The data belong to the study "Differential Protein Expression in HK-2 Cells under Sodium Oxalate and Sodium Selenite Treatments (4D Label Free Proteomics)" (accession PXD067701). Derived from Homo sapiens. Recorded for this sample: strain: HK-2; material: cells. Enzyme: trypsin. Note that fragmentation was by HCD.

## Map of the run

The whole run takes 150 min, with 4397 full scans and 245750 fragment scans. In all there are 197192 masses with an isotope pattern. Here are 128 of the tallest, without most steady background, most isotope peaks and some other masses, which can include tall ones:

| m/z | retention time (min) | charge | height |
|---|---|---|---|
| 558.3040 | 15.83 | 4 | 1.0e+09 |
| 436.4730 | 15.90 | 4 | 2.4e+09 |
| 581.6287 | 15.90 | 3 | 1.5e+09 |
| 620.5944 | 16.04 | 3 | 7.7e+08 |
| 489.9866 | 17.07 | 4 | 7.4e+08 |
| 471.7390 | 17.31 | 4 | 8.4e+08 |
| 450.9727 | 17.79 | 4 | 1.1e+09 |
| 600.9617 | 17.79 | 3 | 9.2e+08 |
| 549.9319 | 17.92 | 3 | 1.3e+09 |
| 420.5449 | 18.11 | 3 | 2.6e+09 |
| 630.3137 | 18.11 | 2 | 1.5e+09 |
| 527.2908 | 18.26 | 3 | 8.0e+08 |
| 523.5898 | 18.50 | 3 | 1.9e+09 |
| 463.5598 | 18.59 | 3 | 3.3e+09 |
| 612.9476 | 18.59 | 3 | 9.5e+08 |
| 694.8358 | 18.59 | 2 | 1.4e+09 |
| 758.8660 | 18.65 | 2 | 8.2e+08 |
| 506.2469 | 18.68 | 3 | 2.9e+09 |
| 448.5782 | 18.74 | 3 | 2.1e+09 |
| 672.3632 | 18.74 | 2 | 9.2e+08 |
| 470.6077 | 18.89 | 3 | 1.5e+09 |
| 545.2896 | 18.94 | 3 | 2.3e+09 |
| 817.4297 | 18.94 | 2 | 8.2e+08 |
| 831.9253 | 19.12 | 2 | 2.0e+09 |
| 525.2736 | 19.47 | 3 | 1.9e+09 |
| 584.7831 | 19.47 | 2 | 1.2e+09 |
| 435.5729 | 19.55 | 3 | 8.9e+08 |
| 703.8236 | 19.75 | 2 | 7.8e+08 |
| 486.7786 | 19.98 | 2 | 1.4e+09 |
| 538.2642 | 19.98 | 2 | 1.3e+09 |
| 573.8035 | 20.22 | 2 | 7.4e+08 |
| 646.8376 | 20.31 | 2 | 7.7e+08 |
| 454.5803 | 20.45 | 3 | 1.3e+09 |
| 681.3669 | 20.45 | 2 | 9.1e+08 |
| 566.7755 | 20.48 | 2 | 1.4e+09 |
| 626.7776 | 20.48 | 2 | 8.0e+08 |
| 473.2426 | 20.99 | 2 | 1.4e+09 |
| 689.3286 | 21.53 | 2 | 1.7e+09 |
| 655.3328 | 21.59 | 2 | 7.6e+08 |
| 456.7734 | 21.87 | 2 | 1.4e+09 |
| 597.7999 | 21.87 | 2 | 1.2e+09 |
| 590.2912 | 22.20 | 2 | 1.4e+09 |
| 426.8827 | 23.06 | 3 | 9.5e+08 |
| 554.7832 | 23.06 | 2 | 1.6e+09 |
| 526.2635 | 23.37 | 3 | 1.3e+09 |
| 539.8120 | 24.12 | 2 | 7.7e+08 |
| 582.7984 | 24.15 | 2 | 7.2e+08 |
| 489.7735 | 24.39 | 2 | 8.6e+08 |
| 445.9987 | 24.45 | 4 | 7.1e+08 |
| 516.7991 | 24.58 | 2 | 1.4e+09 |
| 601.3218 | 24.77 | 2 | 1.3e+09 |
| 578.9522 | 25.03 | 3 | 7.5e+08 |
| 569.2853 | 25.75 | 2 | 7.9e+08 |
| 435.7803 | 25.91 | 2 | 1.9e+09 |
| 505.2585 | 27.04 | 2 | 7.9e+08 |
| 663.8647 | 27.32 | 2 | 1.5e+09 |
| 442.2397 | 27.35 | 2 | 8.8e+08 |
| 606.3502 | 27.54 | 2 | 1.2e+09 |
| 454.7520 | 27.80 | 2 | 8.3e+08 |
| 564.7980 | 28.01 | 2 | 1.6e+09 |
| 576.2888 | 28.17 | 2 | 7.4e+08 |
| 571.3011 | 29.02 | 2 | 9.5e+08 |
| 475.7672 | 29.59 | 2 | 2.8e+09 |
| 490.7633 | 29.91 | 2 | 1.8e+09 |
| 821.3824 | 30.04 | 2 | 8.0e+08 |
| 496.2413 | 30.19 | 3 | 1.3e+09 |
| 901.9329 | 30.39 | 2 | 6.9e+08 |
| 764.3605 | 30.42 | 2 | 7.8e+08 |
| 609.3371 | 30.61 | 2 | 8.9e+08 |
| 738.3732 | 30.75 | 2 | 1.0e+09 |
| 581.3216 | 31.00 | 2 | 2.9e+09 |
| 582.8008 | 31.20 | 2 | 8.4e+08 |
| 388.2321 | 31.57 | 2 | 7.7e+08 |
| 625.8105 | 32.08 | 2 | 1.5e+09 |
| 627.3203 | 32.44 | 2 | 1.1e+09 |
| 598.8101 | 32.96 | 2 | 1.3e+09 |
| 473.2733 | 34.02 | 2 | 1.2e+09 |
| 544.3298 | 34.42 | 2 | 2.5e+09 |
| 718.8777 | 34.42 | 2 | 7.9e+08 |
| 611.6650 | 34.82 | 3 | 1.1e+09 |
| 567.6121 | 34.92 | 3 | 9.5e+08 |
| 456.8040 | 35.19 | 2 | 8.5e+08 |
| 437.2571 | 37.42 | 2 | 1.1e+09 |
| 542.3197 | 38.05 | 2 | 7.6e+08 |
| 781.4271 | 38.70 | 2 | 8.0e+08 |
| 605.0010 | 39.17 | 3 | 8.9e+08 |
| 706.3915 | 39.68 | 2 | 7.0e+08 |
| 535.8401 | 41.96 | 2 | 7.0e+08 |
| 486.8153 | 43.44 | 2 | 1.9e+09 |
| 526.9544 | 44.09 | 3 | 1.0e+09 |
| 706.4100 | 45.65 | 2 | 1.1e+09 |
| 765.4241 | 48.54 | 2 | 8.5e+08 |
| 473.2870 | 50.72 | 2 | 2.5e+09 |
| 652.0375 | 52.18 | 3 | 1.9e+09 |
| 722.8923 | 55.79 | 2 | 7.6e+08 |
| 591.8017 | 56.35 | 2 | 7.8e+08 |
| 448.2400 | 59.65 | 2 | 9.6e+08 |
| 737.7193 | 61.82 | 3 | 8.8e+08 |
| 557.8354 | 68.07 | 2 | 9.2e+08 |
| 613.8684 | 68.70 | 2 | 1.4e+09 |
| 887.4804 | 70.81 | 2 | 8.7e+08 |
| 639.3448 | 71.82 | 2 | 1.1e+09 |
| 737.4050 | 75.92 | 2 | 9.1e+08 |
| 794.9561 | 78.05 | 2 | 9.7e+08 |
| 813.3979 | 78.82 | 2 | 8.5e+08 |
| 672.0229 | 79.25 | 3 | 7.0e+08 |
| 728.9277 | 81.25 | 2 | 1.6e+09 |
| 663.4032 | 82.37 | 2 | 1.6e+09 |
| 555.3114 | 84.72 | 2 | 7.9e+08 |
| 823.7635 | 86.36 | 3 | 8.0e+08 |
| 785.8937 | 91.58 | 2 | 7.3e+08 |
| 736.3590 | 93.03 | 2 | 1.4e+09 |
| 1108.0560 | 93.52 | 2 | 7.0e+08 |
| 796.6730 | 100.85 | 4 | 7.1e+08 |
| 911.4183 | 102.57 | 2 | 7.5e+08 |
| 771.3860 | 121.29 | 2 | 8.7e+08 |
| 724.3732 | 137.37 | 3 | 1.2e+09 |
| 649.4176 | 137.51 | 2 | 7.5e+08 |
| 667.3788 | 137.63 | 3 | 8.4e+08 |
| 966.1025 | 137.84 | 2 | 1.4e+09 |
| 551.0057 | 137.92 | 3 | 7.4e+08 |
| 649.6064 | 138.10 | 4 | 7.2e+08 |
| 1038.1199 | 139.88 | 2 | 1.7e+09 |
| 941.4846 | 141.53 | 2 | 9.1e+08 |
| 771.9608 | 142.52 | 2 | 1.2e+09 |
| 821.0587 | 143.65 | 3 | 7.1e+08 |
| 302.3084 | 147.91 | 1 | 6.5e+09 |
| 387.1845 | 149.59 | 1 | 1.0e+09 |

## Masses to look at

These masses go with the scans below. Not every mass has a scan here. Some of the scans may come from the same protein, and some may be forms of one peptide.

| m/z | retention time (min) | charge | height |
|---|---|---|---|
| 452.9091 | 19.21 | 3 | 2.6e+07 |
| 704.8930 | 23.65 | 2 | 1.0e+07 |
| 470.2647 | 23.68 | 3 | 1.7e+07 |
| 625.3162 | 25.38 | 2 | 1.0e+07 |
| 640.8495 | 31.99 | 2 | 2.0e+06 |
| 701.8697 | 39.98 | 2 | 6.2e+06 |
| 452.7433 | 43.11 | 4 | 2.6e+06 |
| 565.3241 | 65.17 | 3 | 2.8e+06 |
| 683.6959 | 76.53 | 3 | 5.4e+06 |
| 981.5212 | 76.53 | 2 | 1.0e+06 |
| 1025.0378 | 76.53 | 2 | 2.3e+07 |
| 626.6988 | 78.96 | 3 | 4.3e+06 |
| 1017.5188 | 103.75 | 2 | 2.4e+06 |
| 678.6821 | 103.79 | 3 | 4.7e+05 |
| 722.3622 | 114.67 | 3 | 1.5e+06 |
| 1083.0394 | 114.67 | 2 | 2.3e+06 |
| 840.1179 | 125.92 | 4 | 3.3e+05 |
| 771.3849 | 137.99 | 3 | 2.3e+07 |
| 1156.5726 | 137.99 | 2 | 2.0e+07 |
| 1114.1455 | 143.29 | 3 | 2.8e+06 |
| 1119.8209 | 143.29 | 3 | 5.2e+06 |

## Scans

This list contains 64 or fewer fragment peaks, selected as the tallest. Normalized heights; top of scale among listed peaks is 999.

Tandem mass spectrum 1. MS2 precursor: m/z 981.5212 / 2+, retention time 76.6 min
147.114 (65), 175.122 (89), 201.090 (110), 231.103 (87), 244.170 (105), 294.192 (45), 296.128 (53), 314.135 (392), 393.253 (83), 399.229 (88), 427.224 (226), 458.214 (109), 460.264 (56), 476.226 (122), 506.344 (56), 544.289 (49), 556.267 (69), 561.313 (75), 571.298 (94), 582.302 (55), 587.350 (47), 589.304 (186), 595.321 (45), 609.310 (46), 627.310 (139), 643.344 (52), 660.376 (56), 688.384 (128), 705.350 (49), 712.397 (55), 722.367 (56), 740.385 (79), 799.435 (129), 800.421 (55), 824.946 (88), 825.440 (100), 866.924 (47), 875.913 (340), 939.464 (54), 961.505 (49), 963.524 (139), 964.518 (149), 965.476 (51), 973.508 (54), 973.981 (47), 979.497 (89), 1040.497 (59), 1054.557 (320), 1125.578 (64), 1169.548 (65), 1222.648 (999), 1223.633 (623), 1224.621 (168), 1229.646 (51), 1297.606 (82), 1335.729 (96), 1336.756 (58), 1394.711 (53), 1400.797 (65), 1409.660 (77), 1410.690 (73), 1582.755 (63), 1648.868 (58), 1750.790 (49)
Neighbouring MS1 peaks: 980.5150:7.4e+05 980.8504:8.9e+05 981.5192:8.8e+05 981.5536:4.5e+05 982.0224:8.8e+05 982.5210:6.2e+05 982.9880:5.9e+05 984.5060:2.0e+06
Interpretation: EALPTDLPAPSAPDLTEPK [secure]
Source protein: Glucosidase 2 subunit beta (PRKCSH, P14314)
Ion assignments: y1 = 147.114 | b2 = 201.090 | y2 = 244.170 | LPTD internal = 427.224 | PDLTE internal = 556.267 | y5 = 587.350 | PTDLPA internal = 595.321 | b6 = 627.310 | a7 = 712.397 | b7-H2O = 722.367 | b7 = 740.385 | y7 = 799.435 | y16++ = 824.946 | y16++ M+1 = 825.440 | y10 = 1054.557 | y11 = 1125.578 | y12 = 1222.648 | y13 = 1335.729 | y16 = 1648.868

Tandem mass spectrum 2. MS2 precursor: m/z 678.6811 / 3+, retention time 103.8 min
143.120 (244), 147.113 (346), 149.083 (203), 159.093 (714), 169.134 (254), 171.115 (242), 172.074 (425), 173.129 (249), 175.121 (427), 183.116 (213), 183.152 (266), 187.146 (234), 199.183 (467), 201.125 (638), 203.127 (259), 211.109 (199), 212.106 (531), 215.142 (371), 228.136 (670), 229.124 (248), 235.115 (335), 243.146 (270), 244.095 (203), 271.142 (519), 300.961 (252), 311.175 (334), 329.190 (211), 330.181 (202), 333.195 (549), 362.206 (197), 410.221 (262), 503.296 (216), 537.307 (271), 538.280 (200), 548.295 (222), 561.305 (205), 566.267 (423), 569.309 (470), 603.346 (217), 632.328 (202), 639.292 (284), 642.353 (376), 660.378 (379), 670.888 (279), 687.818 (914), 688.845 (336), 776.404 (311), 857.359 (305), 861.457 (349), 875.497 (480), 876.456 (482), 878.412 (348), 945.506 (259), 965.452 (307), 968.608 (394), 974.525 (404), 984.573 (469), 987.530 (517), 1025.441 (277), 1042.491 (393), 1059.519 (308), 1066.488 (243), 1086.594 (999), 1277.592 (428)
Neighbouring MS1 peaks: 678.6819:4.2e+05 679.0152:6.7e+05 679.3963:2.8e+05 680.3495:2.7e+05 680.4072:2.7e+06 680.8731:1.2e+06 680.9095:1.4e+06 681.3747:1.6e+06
Interpretation: VQTIFAPPNTSDMEAVWK [secure]
Source protein: Vesicle-associated membrane protein-associated protein A (VAPA, Q9P0L0)
Ion assignments: y1 = 147.113 | imm(W) = 159.093 | b2-NH3 = 211.109 | b2 = 228.136 | b3-H2O = 311.175 | y2 = 333.195 | TIF internal = 362.206 | y4 = 503.296 | y5 = 632.328 | y11++ = 639.292 | b6-H2O = 642.353 | b6 = 660.378 | y12++ = 687.818 | y7 = 878.412 | y8 = 965.452 | y9 = 1066.488 | y11 = 1277.592

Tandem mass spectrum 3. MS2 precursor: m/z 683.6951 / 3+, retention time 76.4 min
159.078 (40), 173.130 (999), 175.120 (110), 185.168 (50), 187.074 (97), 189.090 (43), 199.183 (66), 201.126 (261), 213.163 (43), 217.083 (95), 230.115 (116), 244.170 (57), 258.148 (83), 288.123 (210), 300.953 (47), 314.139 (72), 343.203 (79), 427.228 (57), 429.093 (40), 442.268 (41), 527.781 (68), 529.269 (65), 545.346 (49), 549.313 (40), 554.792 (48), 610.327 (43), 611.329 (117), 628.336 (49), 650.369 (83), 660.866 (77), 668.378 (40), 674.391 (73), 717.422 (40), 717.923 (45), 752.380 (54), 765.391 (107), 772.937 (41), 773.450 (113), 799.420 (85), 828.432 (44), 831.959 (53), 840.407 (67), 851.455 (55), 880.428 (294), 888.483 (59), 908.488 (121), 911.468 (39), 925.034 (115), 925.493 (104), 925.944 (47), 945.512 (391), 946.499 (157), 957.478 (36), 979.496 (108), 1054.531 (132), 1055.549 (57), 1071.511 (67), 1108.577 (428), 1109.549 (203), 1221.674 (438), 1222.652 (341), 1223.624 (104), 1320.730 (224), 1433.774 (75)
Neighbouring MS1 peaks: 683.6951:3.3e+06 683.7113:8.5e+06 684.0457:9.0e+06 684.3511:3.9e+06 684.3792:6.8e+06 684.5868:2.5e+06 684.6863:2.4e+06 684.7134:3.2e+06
Relative to scan 1, this peptide measures about 87.04 Da heavier. Recurring here: that scan's y2, y7 and y12. Moved by the same mass: scan 1's b2 to 288.123 (b3 here).
Interpretation: SEALPTDLPAPSAPDLTEPK [probable]
Source protein: Glucosidase 2 subunit beta (PRKCSH, P14314)
Ion assignments: a2 = 189.090 | b2 = 217.083 | y2 = 244.170 | b3 = 288.123 | y8-NH3++ = 427.228 | y10++ = 527.781 | y11-NH3++ = 554.792 | y13++ = 668.378 | y7 = 799.420 | y18-NH3++ = 908.488 | y9 = 957.478 | y10 = 1054.531 | y11-NH3 = 1108.577 | y12 = 1222.652
Probable co-eluting peptide: SLGETQLVLYGDVEELKR [z=3] - y1 = 175.120 | b2 = 201.126 | b3 = 258.148 | y4 = 545.346 | y5 = 674.391 | y7 = 888.483 | y8 = 945.512 | y11 = 1320.730

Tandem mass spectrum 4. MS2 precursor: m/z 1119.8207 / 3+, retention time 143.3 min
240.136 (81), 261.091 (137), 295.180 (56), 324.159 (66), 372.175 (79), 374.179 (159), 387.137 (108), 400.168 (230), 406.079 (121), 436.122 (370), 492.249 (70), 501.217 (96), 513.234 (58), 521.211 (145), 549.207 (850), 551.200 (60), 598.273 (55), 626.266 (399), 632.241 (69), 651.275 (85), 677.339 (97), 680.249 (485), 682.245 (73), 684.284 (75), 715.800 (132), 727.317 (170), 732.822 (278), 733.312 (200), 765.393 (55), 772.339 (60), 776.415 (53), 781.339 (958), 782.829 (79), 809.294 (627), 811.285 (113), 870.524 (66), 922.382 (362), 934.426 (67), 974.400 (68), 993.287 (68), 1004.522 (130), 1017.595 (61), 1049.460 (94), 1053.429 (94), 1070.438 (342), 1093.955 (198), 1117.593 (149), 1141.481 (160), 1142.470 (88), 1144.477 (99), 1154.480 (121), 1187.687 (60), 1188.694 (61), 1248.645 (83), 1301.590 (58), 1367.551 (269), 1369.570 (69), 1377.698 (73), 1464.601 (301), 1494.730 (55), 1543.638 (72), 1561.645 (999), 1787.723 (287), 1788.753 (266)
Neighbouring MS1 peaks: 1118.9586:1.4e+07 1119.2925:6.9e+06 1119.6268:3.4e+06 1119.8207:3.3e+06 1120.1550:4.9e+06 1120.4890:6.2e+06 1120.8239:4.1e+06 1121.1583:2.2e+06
Interpretation: C(cam)EYLMELMTPAAC(cam)PEPPPEAPTEDDHDEL [probable]
Source protein: Glucosidase 2 subunit beta (PRKCSH, P14314)
Ion assignments: PAA internal = 240.136 | C(cam)PE internal = 387.137 | PAAC(cam) internal = 400.168 | PPPEA internal = 492.249 | y4 = 513.234 | y12++ = 684.284 | y13++ = 732.822 | y14-H2O++ = 772.339 | y14++ = 781.339 | y17++ = 974.400 | b8 = 1070.438 | y20++ = 1093.955 | y10 = 1141.481 | y21++ = 1144.477 | y12 = 1367.551 | y13 = 1464.601 | y14-H2O = 1543.638 | y14 = 1561.645

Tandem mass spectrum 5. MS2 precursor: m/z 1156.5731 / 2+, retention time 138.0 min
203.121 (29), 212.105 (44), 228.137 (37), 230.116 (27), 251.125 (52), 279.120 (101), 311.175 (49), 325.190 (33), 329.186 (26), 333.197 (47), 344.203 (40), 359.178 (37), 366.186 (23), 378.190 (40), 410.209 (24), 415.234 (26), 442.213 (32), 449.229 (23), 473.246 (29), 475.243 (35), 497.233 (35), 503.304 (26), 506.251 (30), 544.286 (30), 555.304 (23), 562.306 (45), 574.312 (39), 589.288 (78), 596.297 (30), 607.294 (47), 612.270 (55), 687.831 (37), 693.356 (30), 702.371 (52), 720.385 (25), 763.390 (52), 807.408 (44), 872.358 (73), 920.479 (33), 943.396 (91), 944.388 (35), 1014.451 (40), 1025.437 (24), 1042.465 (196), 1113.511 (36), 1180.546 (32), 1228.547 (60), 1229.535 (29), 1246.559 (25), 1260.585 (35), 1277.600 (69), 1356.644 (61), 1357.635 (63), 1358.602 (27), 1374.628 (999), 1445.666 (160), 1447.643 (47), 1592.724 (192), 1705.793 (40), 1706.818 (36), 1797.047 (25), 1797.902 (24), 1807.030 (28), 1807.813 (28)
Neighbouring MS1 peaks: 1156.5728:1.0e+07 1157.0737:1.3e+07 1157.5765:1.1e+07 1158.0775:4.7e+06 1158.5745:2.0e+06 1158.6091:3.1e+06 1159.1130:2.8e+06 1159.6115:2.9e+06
Against scan 2, the neutral mass is about 278.11 Da heavier. Shared peaks include scan 2's y2, y4, y11 and y12++. Moved by the same mass: scan 2's b2 to 506.251 (b4 here).
Interpretation: FMVQTIFAPPNTSDMEAVWK [secure]
Source protein: Vesicle-associated membrane protein-associated protein A (VAPA, Q9P0L0)
Ion assignments: PN internal = 212.105 | VQ internal = 228.137 | QT internal = 230.116 | a2 = 251.125 | b2 = 279.120 | VQT-H2O internal = 311.175 | VQT internal = 329.186 | y2 = 333.197 | MVQ internal = 359.178 | b3 = 378.190 | PPNT internal = 410.209 | y3-NH3 = 415.234 | y4 = 503.304 | b4 = 506.251 | b5-H2O = 589.288 | b5 = 607.294 | PPNTSD internal = 612.270 | y12++ = 687.831 | b6-H2O = 702.371 | b6 = 720.385 | y6 = 763.390 | b8-H2O = 920.479 | y10 = 1180.546 | y11-NH3 = 1260.585 | y11 = 1277.600 | y12-H2O = 1356.644 | y12-NH3 = 1357.635

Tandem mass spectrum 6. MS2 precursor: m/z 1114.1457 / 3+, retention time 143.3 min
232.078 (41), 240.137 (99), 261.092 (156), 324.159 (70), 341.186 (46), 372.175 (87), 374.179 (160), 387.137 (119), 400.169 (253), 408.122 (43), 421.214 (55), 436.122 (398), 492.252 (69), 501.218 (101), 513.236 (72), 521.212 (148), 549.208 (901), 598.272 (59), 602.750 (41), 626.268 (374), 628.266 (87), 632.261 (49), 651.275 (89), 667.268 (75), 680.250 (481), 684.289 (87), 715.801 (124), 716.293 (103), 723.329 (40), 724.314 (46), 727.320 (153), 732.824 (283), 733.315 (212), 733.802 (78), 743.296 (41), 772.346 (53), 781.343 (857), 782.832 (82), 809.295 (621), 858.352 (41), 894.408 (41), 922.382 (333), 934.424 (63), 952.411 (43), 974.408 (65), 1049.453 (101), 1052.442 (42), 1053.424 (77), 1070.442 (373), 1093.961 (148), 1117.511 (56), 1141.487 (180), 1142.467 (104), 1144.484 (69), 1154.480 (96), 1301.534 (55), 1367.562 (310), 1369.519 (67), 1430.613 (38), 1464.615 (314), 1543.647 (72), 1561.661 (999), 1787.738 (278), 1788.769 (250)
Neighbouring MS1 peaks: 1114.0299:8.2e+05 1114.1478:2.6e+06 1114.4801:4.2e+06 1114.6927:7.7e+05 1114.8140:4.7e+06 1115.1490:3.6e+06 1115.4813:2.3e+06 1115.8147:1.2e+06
Against scan 4, this peptide measures about 17.02 Da lighter. The peaks in common include scan 4's y12++, y13, y13++, y14, y14++, y17++, y20++ and y21++. Shifted by that mass: that scan's b8 to 1053.424.
Interpretation: C(pyrocam)EYLMELMTPAAC(cam)PEPPPEAPTEDDHDEL [favoured]
Source protein: Glucosidase 2 subunit beta (PRKCSH, P14314), if the peptide is right
Ion assignments: AC(cam) internal = 232.078 | PAA internal = 240.137 | ME internal = 261.092 | PEP internal = 324.159 | TPAA internal = 341.186 | LME internal = 374.179 | C(cam)PE internal = 387.137 | PAAC(cam) internal = 400.169 | a3 = 408.122 | PEPP internal = 421.214 | b3 = 436.122 | PPPEA internal = 492.252 | y4 = 513.236 | a4 = 521.212 | b4 = 549.208 | PAAC(cam)PE internal = 626.268 | y5 = 628.266 | b5 = 680.250 | y12++ = 684.289 | y13++ = 732.824 | y6 = 743.296 | y14-H2O++ = 772.346 | y14++ = 781.343 | b6 = 809.295 | y16++ = 894.408 | b7 = 922.382 | y17++ = 974.408 | y9-H2O = 1052.442 | b8 = 1053.424 | y9 = 1070.442 | y20++ = 1093.961 | y10 = 1141.487 | y21++ = 1144.484 | b9 = 1154.480 | y12 = 1367.562 | y13 = 1464.615 | y14-H2O = 1543.647 | y14 = 1561.661

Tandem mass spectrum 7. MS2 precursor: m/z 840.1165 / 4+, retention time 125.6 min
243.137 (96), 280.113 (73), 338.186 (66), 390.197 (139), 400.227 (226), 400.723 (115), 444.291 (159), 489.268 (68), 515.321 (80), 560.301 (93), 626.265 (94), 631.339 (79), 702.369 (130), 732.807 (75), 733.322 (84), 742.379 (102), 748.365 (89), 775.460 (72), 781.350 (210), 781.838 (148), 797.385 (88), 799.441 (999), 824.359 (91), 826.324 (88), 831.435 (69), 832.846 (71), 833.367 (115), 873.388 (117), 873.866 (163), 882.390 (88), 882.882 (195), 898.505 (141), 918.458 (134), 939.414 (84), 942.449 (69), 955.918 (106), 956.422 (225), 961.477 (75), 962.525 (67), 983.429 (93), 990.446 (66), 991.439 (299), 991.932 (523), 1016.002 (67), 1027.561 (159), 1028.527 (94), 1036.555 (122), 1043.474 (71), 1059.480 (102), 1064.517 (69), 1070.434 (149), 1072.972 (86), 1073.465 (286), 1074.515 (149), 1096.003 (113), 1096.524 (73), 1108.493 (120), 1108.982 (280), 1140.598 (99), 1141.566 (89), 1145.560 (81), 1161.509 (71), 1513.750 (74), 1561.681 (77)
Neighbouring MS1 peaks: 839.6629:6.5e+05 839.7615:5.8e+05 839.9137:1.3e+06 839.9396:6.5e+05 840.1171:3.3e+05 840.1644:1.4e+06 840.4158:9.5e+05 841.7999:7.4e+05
Same neutral mass as scan 4, in a different charge state, but 18 min earlier. The peaks in common include that scan's b8, y13++ and y14++.
Interpretation: C(cam)EYLMELMTPAAC(cam)PEPPPEAPTEDDHDEL [uncertain]
Source protein: Glucosidase 2 subunit beta (PRKCSH, P14314), if the peptide is right
Ion assignments: y2-H2O = 243.137 | y13++ = 732.807 | y14++ = 781.350 | b6 = 826.324 | b7 = 939.414 | b8 = 1070.434 | y14 = 1561.681
Probable co-eluting peptide: DGAHHGPTMWAGTNSGSVFAYALEVPAAAVGGEK [z=4] - y5 = 489.268 | y9 = 799.441 | y10 = 898.505 | b11 = 1161.509

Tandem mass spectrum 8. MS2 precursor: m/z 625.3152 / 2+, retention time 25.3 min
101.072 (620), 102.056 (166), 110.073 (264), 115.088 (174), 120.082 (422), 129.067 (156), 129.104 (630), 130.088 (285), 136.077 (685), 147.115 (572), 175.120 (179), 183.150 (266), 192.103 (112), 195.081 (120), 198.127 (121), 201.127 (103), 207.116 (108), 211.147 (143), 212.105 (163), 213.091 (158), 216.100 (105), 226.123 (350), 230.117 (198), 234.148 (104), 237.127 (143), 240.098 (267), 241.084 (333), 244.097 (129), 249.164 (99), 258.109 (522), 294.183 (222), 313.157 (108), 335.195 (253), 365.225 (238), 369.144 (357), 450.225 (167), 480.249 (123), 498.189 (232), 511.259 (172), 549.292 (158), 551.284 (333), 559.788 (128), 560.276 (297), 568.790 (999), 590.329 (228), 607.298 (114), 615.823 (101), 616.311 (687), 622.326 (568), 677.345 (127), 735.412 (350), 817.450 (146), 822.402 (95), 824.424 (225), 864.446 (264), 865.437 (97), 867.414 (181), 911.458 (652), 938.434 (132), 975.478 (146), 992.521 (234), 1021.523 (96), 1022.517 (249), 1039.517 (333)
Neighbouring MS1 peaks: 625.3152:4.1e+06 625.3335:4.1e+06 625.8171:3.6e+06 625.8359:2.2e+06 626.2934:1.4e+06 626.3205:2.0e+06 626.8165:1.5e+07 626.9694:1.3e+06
Interpretation: QEQELAADAFK [secure]
Source protein: Glucosidase 2 subunit beta (PRKCSH, P14314)
Ion assignments: a1 = 101.072 | imm(E) = 102.056 | imm(F) = 120.082 | y1-H2O = 129.104 | y1-NH3 = 130.088 | y1 = 147.115 | a2 = 230.117 | b2-H2O = 240.098 | b2-NH3 = 241.084 | b2 = 258.109 | y2 = 294.183 | y3 = 365.225 | b3-NH3 = 369.144 | y4 = 480.249 | b4-NH3 = 498.189 | y5 = 551.284 | precursor-H2O++ = 616.311 | y6 = 622.326 | y7 = 735.412 | y8 = 864.446 | b9-H2O = 938.434 | y9-NH3 = 975.478 | y9 = 992.521

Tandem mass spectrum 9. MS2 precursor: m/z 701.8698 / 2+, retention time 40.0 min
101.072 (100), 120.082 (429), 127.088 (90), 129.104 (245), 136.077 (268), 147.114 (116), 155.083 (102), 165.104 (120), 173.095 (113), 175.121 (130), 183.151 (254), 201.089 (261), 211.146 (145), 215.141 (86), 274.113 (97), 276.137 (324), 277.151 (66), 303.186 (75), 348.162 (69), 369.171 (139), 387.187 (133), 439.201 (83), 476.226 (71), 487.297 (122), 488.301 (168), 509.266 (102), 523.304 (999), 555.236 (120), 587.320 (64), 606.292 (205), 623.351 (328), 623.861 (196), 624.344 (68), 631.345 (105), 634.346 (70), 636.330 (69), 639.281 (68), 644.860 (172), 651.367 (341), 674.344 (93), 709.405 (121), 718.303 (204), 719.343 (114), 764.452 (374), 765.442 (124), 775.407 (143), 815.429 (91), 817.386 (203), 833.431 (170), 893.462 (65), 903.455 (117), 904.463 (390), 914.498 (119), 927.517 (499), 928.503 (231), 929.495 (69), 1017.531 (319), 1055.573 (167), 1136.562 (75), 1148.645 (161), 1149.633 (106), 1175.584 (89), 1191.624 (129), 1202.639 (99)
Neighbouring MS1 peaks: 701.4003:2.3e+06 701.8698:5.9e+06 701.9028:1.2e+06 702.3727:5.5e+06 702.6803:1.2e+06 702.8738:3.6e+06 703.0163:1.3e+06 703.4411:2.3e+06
Interpretation: AEFQYLQPGPPR [secure]
Source protein: Cell cycle and apoptosis regulator protein 2 (CCAR2, Q8N163)
Ion assignments: imm(Q) = 101.072 | imm(F) = 120.082 | imm(Y) = 136.077 | a2 = 173.095 | y1 = 175.121 | b2 = 201.089 | b3 = 348.162 | FQY internal = 439.201 | b4 = 476.226 | y5 = 523.304 | y6-NH3 = 634.346 | b5 = 639.281 | y6 = 651.367 | y7 = 764.452 | y8 = 927.517 | y9 = 1055.573 | y10 = 1202.639

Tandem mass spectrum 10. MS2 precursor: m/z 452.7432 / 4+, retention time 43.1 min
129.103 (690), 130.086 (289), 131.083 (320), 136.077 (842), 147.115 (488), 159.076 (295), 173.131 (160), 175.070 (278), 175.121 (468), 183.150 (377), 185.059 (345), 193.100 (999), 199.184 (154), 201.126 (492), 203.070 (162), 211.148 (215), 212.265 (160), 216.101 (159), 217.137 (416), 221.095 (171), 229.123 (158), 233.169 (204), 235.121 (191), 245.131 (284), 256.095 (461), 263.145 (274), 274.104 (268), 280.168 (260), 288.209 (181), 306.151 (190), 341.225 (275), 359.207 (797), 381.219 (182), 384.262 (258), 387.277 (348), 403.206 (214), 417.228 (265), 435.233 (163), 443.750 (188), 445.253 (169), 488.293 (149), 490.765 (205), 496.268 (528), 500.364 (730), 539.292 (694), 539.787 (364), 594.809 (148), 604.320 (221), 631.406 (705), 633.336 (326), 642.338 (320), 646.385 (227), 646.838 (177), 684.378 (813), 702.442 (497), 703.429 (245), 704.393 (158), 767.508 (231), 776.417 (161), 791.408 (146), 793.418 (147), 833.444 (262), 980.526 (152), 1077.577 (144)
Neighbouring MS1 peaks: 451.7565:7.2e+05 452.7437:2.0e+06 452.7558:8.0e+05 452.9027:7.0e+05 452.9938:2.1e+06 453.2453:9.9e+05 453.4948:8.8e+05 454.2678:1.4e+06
Interpretation: SAFPLSQPFSLHHPSR [secure]
Source protein: Cell cycle and apoptosis regulator protein 2 (CCAR2, Q8N163)
Ion assignments: a2 = 131.083 | b2 = 159.076 | y1 = 175.121 | y2-NH3 = 245.131 | b3 = 306.151 | y3 = 359.207 | b4 = 403.206 | y7++ = 417.228 | FPLS internal = 445.253 | y8++ = 490.765 | y4 = 496.268 | y9++ = 539.292 | y10-NH3++ = 594.809 | y5 = 633.336 | y11++ = 646.838 | y7 = 833.444 | y8 = 980.526 | y9 = 1077.577

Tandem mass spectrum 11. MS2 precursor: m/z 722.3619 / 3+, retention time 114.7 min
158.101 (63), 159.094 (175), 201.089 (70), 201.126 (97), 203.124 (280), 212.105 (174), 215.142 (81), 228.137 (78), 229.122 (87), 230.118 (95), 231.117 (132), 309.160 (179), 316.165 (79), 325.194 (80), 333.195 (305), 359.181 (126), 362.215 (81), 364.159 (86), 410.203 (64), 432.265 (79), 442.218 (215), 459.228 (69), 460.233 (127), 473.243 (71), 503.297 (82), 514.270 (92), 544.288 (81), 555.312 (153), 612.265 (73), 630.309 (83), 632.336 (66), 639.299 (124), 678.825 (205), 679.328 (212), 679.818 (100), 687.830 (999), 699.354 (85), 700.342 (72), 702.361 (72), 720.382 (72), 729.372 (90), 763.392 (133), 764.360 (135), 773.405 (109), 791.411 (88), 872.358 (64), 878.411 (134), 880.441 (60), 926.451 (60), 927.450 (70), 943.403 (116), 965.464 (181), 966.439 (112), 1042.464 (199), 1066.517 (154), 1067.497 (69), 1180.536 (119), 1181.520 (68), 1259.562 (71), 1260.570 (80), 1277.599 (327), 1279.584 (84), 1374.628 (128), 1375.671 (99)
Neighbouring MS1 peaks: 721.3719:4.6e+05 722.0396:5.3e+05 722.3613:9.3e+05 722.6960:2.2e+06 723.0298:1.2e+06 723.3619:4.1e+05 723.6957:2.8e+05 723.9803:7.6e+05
Compared with scan 2, the neutral mass is about 131.04 Da heavier. Shared peaks include scan 2's y2, y4, y5, y7, y8, y11, y11++ and y12++. Moved by the same mass: scan 2's b2 to 359.181 (b3 here), b6 to 791.411 (b7 here).
Interpretation: MVQTIFAPPNTSDMEAVWK [secure]
Source protein: Vesicle-associated membrane protein-associated protein A (VAPA, Q9P0L0)
Ion assignments: imm(W) = 159.094 | EA internal = 201.089 | a2 = 203.124 | PN internal = 212.105 | TI internal = 215.142 | VQ internal = 228.137 | b2 = 231.117 | PPN internal = 309.160 | y2-NH3 = 316.165 | y2 = 333.195 | b3 = 359.181 | PPNT internal = 410.203 | y3 = 432.265 | b4-H2O = 442.218 | b4 = 460.233 | y4 = 503.297 | PPNTSD internal = 612.265 | y5 = 632.336 | y11++ = 639.299 | y12-H2O++ = 678.825 | y12-H2O++ M+1 = 679.328 | y12++ = 687.830 | b6-H2O = 702.361 | b6 = 720.382 | y6 = 763.392 | b7-H2O = 773.405 | b7 = 791.411 | y7 = 878.411 | y8 = 965.464 | y10 = 1180.536 | y11-H2O = 1259.562 | y11-NH3 = 1260.570 | y11 = 1277.599 | y12 = 1374.628

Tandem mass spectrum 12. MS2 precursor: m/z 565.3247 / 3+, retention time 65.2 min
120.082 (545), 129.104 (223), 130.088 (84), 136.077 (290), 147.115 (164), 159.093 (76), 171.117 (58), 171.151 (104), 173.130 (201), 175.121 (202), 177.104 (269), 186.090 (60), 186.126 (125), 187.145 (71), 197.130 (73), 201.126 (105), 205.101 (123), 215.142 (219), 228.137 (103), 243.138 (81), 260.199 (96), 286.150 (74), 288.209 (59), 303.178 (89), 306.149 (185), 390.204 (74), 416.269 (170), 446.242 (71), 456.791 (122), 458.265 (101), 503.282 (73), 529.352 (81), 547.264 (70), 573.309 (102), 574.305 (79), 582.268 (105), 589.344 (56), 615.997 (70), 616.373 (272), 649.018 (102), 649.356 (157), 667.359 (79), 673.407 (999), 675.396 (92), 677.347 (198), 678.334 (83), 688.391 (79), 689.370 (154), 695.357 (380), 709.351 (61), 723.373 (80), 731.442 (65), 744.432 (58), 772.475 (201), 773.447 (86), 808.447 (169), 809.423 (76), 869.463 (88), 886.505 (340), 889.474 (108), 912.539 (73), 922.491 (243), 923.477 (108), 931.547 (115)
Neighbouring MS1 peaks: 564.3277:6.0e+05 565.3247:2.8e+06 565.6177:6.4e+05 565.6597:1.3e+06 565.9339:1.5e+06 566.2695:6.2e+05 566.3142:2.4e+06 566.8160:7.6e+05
Interpretation: VSHNGSLINVGSLLQR [secure]
Source protein: Cell cycle and apoptosis regulator protein 2 (CCAR2, Q8N163)
Ion assignments: y1 = 175.121 | y2-NH3 = 286.150 | y2 = 303.178 | y3 = 416.269 | y4 = 529.352 | b12-H2O++ = 574.305 | b6 = 582.268 | y5 = 616.373 | a7 = 667.359 | y6 = 673.407 | b7-H2O = 677.347 | b7-NH3 = 678.334 | b7 = 695.357 | y7 = 772.475 | b8 = 808.447 | y8 = 886.505 | b9 = 922.491

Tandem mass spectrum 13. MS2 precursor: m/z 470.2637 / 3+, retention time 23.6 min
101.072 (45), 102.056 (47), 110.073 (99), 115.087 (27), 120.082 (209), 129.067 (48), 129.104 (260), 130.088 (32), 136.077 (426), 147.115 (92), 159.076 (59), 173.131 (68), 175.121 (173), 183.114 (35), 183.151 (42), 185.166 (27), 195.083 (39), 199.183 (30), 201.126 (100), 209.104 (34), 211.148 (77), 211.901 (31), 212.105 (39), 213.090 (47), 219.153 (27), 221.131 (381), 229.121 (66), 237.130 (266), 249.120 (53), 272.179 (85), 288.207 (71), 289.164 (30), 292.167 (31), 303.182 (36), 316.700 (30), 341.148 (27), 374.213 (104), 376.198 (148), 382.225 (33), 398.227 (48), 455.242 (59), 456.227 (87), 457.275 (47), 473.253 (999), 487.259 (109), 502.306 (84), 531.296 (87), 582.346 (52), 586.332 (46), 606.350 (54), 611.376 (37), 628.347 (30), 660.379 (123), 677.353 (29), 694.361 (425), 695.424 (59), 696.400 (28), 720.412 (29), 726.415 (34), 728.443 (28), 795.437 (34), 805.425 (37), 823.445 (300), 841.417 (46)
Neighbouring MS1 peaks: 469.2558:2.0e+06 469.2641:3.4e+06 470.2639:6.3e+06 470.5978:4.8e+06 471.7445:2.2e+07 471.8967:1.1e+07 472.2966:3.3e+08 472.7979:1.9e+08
Interpretation: TGYKPLYIPSNR [secure]
Source protein: Glucosidase 2 subunit beta (PRKCSH, P14314)
Ion assignments: imm(Y) = 136.077 | b2 = 159.076 | y1 = 175.121 | PL-CO internal = 183.151 | PL internal = 211.148 | y4++ = 237.130 | y2 = 289.164 | YK internal = 292.167 | PLY internal = 374.213 | y3 = 376.198 | y4-H2O = 455.242 | y4-NH3 = 456.227 | y4 = 473.253 | YKPL internal = 502.306 | y5 = 586.332 | b6 = 660.379 | b7 = 823.445

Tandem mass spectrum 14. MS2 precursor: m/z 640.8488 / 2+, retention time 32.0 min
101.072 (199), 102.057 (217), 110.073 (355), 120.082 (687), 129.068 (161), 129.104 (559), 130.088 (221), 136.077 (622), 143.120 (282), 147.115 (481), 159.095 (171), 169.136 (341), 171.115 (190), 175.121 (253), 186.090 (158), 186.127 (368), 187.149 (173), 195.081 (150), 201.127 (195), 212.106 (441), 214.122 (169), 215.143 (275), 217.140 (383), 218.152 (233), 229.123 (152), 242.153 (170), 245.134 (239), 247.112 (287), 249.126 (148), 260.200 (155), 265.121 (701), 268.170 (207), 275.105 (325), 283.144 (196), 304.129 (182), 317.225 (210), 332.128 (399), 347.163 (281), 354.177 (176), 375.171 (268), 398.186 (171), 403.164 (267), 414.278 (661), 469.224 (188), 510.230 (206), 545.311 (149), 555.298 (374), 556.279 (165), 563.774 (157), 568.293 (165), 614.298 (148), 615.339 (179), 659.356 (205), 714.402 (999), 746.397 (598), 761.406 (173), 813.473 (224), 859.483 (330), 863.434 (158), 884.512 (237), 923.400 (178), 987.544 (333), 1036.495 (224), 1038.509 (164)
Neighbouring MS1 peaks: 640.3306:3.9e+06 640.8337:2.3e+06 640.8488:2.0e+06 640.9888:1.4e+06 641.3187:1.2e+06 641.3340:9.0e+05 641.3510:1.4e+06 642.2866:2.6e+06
Interpretation: NPGQAVPWNAVK [probable]
Source protein: Cell cycle and apoptosis regulator protein 2 (CCAR2, Q8N163)
Ion assignments: imm(Q) = 101.072 | y1-H2O = 129.104 | y1-NH3 = 130.088 | y1 = 147.115 | imm(W) = 159.095 | b2-NH3 = 195.081 | b2 = 212.106 | y3 = 317.225 | y6 = 714.402 | y7 = 813.473 | y8 = 884.512

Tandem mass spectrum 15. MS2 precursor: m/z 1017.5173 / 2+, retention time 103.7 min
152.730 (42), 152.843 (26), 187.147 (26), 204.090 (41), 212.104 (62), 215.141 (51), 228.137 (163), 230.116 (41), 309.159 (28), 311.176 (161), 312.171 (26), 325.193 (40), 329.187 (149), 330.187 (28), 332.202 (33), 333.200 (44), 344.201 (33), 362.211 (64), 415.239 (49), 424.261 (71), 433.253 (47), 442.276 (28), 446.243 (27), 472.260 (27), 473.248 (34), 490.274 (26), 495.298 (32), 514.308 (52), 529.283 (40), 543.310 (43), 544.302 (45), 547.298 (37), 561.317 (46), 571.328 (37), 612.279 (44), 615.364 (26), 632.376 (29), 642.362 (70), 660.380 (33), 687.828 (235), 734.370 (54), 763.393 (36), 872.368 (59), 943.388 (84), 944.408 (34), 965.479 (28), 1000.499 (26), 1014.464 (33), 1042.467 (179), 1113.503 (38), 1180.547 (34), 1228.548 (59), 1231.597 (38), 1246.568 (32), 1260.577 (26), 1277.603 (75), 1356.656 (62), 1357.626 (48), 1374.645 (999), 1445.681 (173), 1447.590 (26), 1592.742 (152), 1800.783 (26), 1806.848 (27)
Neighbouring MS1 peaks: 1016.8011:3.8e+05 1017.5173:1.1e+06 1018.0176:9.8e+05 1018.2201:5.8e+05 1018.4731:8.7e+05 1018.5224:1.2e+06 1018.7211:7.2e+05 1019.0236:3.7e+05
The same neutral mass as scan 2, in a different charge state and at about the same time. The peaks in common include that scan's b2, b6, y2, y11 and y12++.
Interpretation: VQTIFAPPNTSDMEAVWK [probable]
Source protein: Vesicle-associated membrane protein-associated protein A (VAPA, Q9P0L0)
Ion assignments: TI-CO internal = 187.147 | PN internal = 212.104 | TI internal = 215.141 | b2 = 228.137 | QT internal = 230.116 | PPN internal = 309.159 | b3-H2O = 311.176 | b3 = 329.187 | IFA internal = 332.202 | y2 = 333.200 | TIF-H2O internal = 344.201 | TIF internal = 362.211 | y3-NH3 = 415.239 | b4-H2O = 424.261 | TIFA internal = 433.253 | b4 = 442.276 | QTIF internal = 490.274 | b5-H2O = 571.328 | b6-H2O = 642.362 | b6 = 660.380 | y12++ = 687.828 | y6 = 763.393 | y10 = 1180.547 | y11-NH3 = 1260.577 | y11 = 1277.603 | y12-H2O = 1356.656 | y12-NH3 = 1357.626 | y12 = 1374.645 | y13 = 1445.681 | y14 = 1592.742 | y16 = 1806.848

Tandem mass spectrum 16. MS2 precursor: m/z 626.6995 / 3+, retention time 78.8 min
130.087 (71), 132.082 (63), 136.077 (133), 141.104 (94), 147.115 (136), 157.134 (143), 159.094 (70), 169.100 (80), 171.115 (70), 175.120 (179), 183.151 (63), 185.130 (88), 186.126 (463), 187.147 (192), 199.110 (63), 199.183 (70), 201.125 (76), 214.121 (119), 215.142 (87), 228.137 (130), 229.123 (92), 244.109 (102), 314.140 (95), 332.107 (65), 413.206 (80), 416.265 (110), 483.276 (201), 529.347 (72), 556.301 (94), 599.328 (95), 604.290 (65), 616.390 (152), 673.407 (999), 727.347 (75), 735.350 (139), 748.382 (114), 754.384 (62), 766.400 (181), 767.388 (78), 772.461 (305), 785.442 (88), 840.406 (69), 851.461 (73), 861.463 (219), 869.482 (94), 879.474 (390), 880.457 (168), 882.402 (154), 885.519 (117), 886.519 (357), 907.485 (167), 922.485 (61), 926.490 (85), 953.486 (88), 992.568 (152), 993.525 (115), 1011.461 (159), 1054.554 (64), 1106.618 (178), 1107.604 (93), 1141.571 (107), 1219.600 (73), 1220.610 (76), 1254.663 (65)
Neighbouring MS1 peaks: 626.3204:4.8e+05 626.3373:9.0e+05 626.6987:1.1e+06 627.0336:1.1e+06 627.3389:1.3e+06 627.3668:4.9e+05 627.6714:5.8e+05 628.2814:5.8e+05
Relative to scan 12, the neutral mass is about 184.12 Da heavier. Recurring here: scan 12's y1, y3, y4, y6, y7 and y8. Moved by the same mass: that scan's b6 to 766.400 (b8 here), b7 to 879.474 (b9 here), b8 to 992.568 (b10 here), b9 to 1106.618 (b11 here).
Interpretation: ALVSHNGSLINVGSLLQR [probable]
Source protein: Cell cycle and apoptosis regulator protein 2 (CCAR2, Q8N163)
Ion assignments: a2 = 157.134 | y1 = 175.120 | b2 = 185.130 | y3 = 416.265 | y4 = 529.347 | y5 = 616.390 | y6 = 673.407 | b8-H2O = 748.382 | b8 = 766.400 | y7 = 772.461 | b9-H2O = 861.463 | y8-NH3 = 869.482 | b9 = 879.474 | y8 = 886.519 | b10 = 992.568 | b11 = 1106.618

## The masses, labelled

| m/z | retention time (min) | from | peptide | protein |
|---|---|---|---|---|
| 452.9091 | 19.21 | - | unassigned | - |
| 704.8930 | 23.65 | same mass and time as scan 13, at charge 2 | TGYKPLYIPSNR | PRKCSH |
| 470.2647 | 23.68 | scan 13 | TGYKPLYIPSNR | PRKCSH |
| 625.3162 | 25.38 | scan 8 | QEQELAADAFK | PRKCSH |
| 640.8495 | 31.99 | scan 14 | NPGQAVPWNAVK | CCAR2 |
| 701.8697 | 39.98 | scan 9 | AEFQYLQPGPPR | CCAR2 |
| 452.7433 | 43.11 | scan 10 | SAFPLSQPFSLHHPSR | CCAR2 |
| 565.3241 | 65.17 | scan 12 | VSHNGSLINVGSLLQR | CCAR2 |
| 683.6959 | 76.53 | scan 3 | SEALPTDLPAPSAPDLTEPK | PRKCSH |
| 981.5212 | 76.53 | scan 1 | EALPTDLPAPSAPDLTEPK | PRKCSH |
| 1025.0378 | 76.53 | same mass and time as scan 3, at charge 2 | SEALPTDLPAPSAPDLTEPK | PRKCSH |
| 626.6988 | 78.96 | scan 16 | ALVSHNGSLINVGSLLQR | CCAR2 |
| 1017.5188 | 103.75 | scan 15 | VQTIFAPPNTSDMEAVWK | VAPA |
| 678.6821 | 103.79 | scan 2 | VQTIFAPPNTSDMEAVWK | VAPA |
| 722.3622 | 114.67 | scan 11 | MVQTIFAPPNTSDMEAVWK | VAPA |
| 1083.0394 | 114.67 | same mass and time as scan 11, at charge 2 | MVQTIFAPPNTSDMEAVWK | VAPA |
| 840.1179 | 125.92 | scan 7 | C(cam)EYLMELMTPAAC(cam)PEPPPEAPTEDDHDEL (uncertain) | PRKCSH, if the peptide is right |
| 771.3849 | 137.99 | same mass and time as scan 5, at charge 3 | FMVQTIFAPPNTSDMEAVWK | VAPA |
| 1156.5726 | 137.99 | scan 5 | FMVQTIFAPPNTSDMEAVWK | VAPA |
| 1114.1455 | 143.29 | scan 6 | C(pyrocam)EYLMELMTPAAC(cam)PEPPPEAPTEDDHDEL (uncertain) | PRKCSH, if the peptide is right |
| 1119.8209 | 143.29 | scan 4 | C(cam)EYLMELMTPAAC(cam)PEPPPEAPTEDDHDEL | PRKCSH |

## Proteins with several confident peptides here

- Scans 1, 3, 4, 8 and 13: 5 peptides of Glucosidase 2 subunit beta (PRKCSH, P14314). These scans cover residues 80-91, 209-219, 282-301 and 500-528 of its 528 residues. Scans 6 and 7 may belong here too.
- Scans 2, 5, 11 and 15: 3 peptides of Vesicle-associated membrane protein-associated protein A (VAPA, Q9P0L0). These scans cover residues 95-114 of its 249 residues.
- Scans 9, 10, 12, 14 and 16: 5 peptides of Cell cycle and apoptosis regulator protein 2 (CCAR2, Q8N163). These scans cover residues 101-112, 265-280, 406-417 and 801-818 of its 923 residues.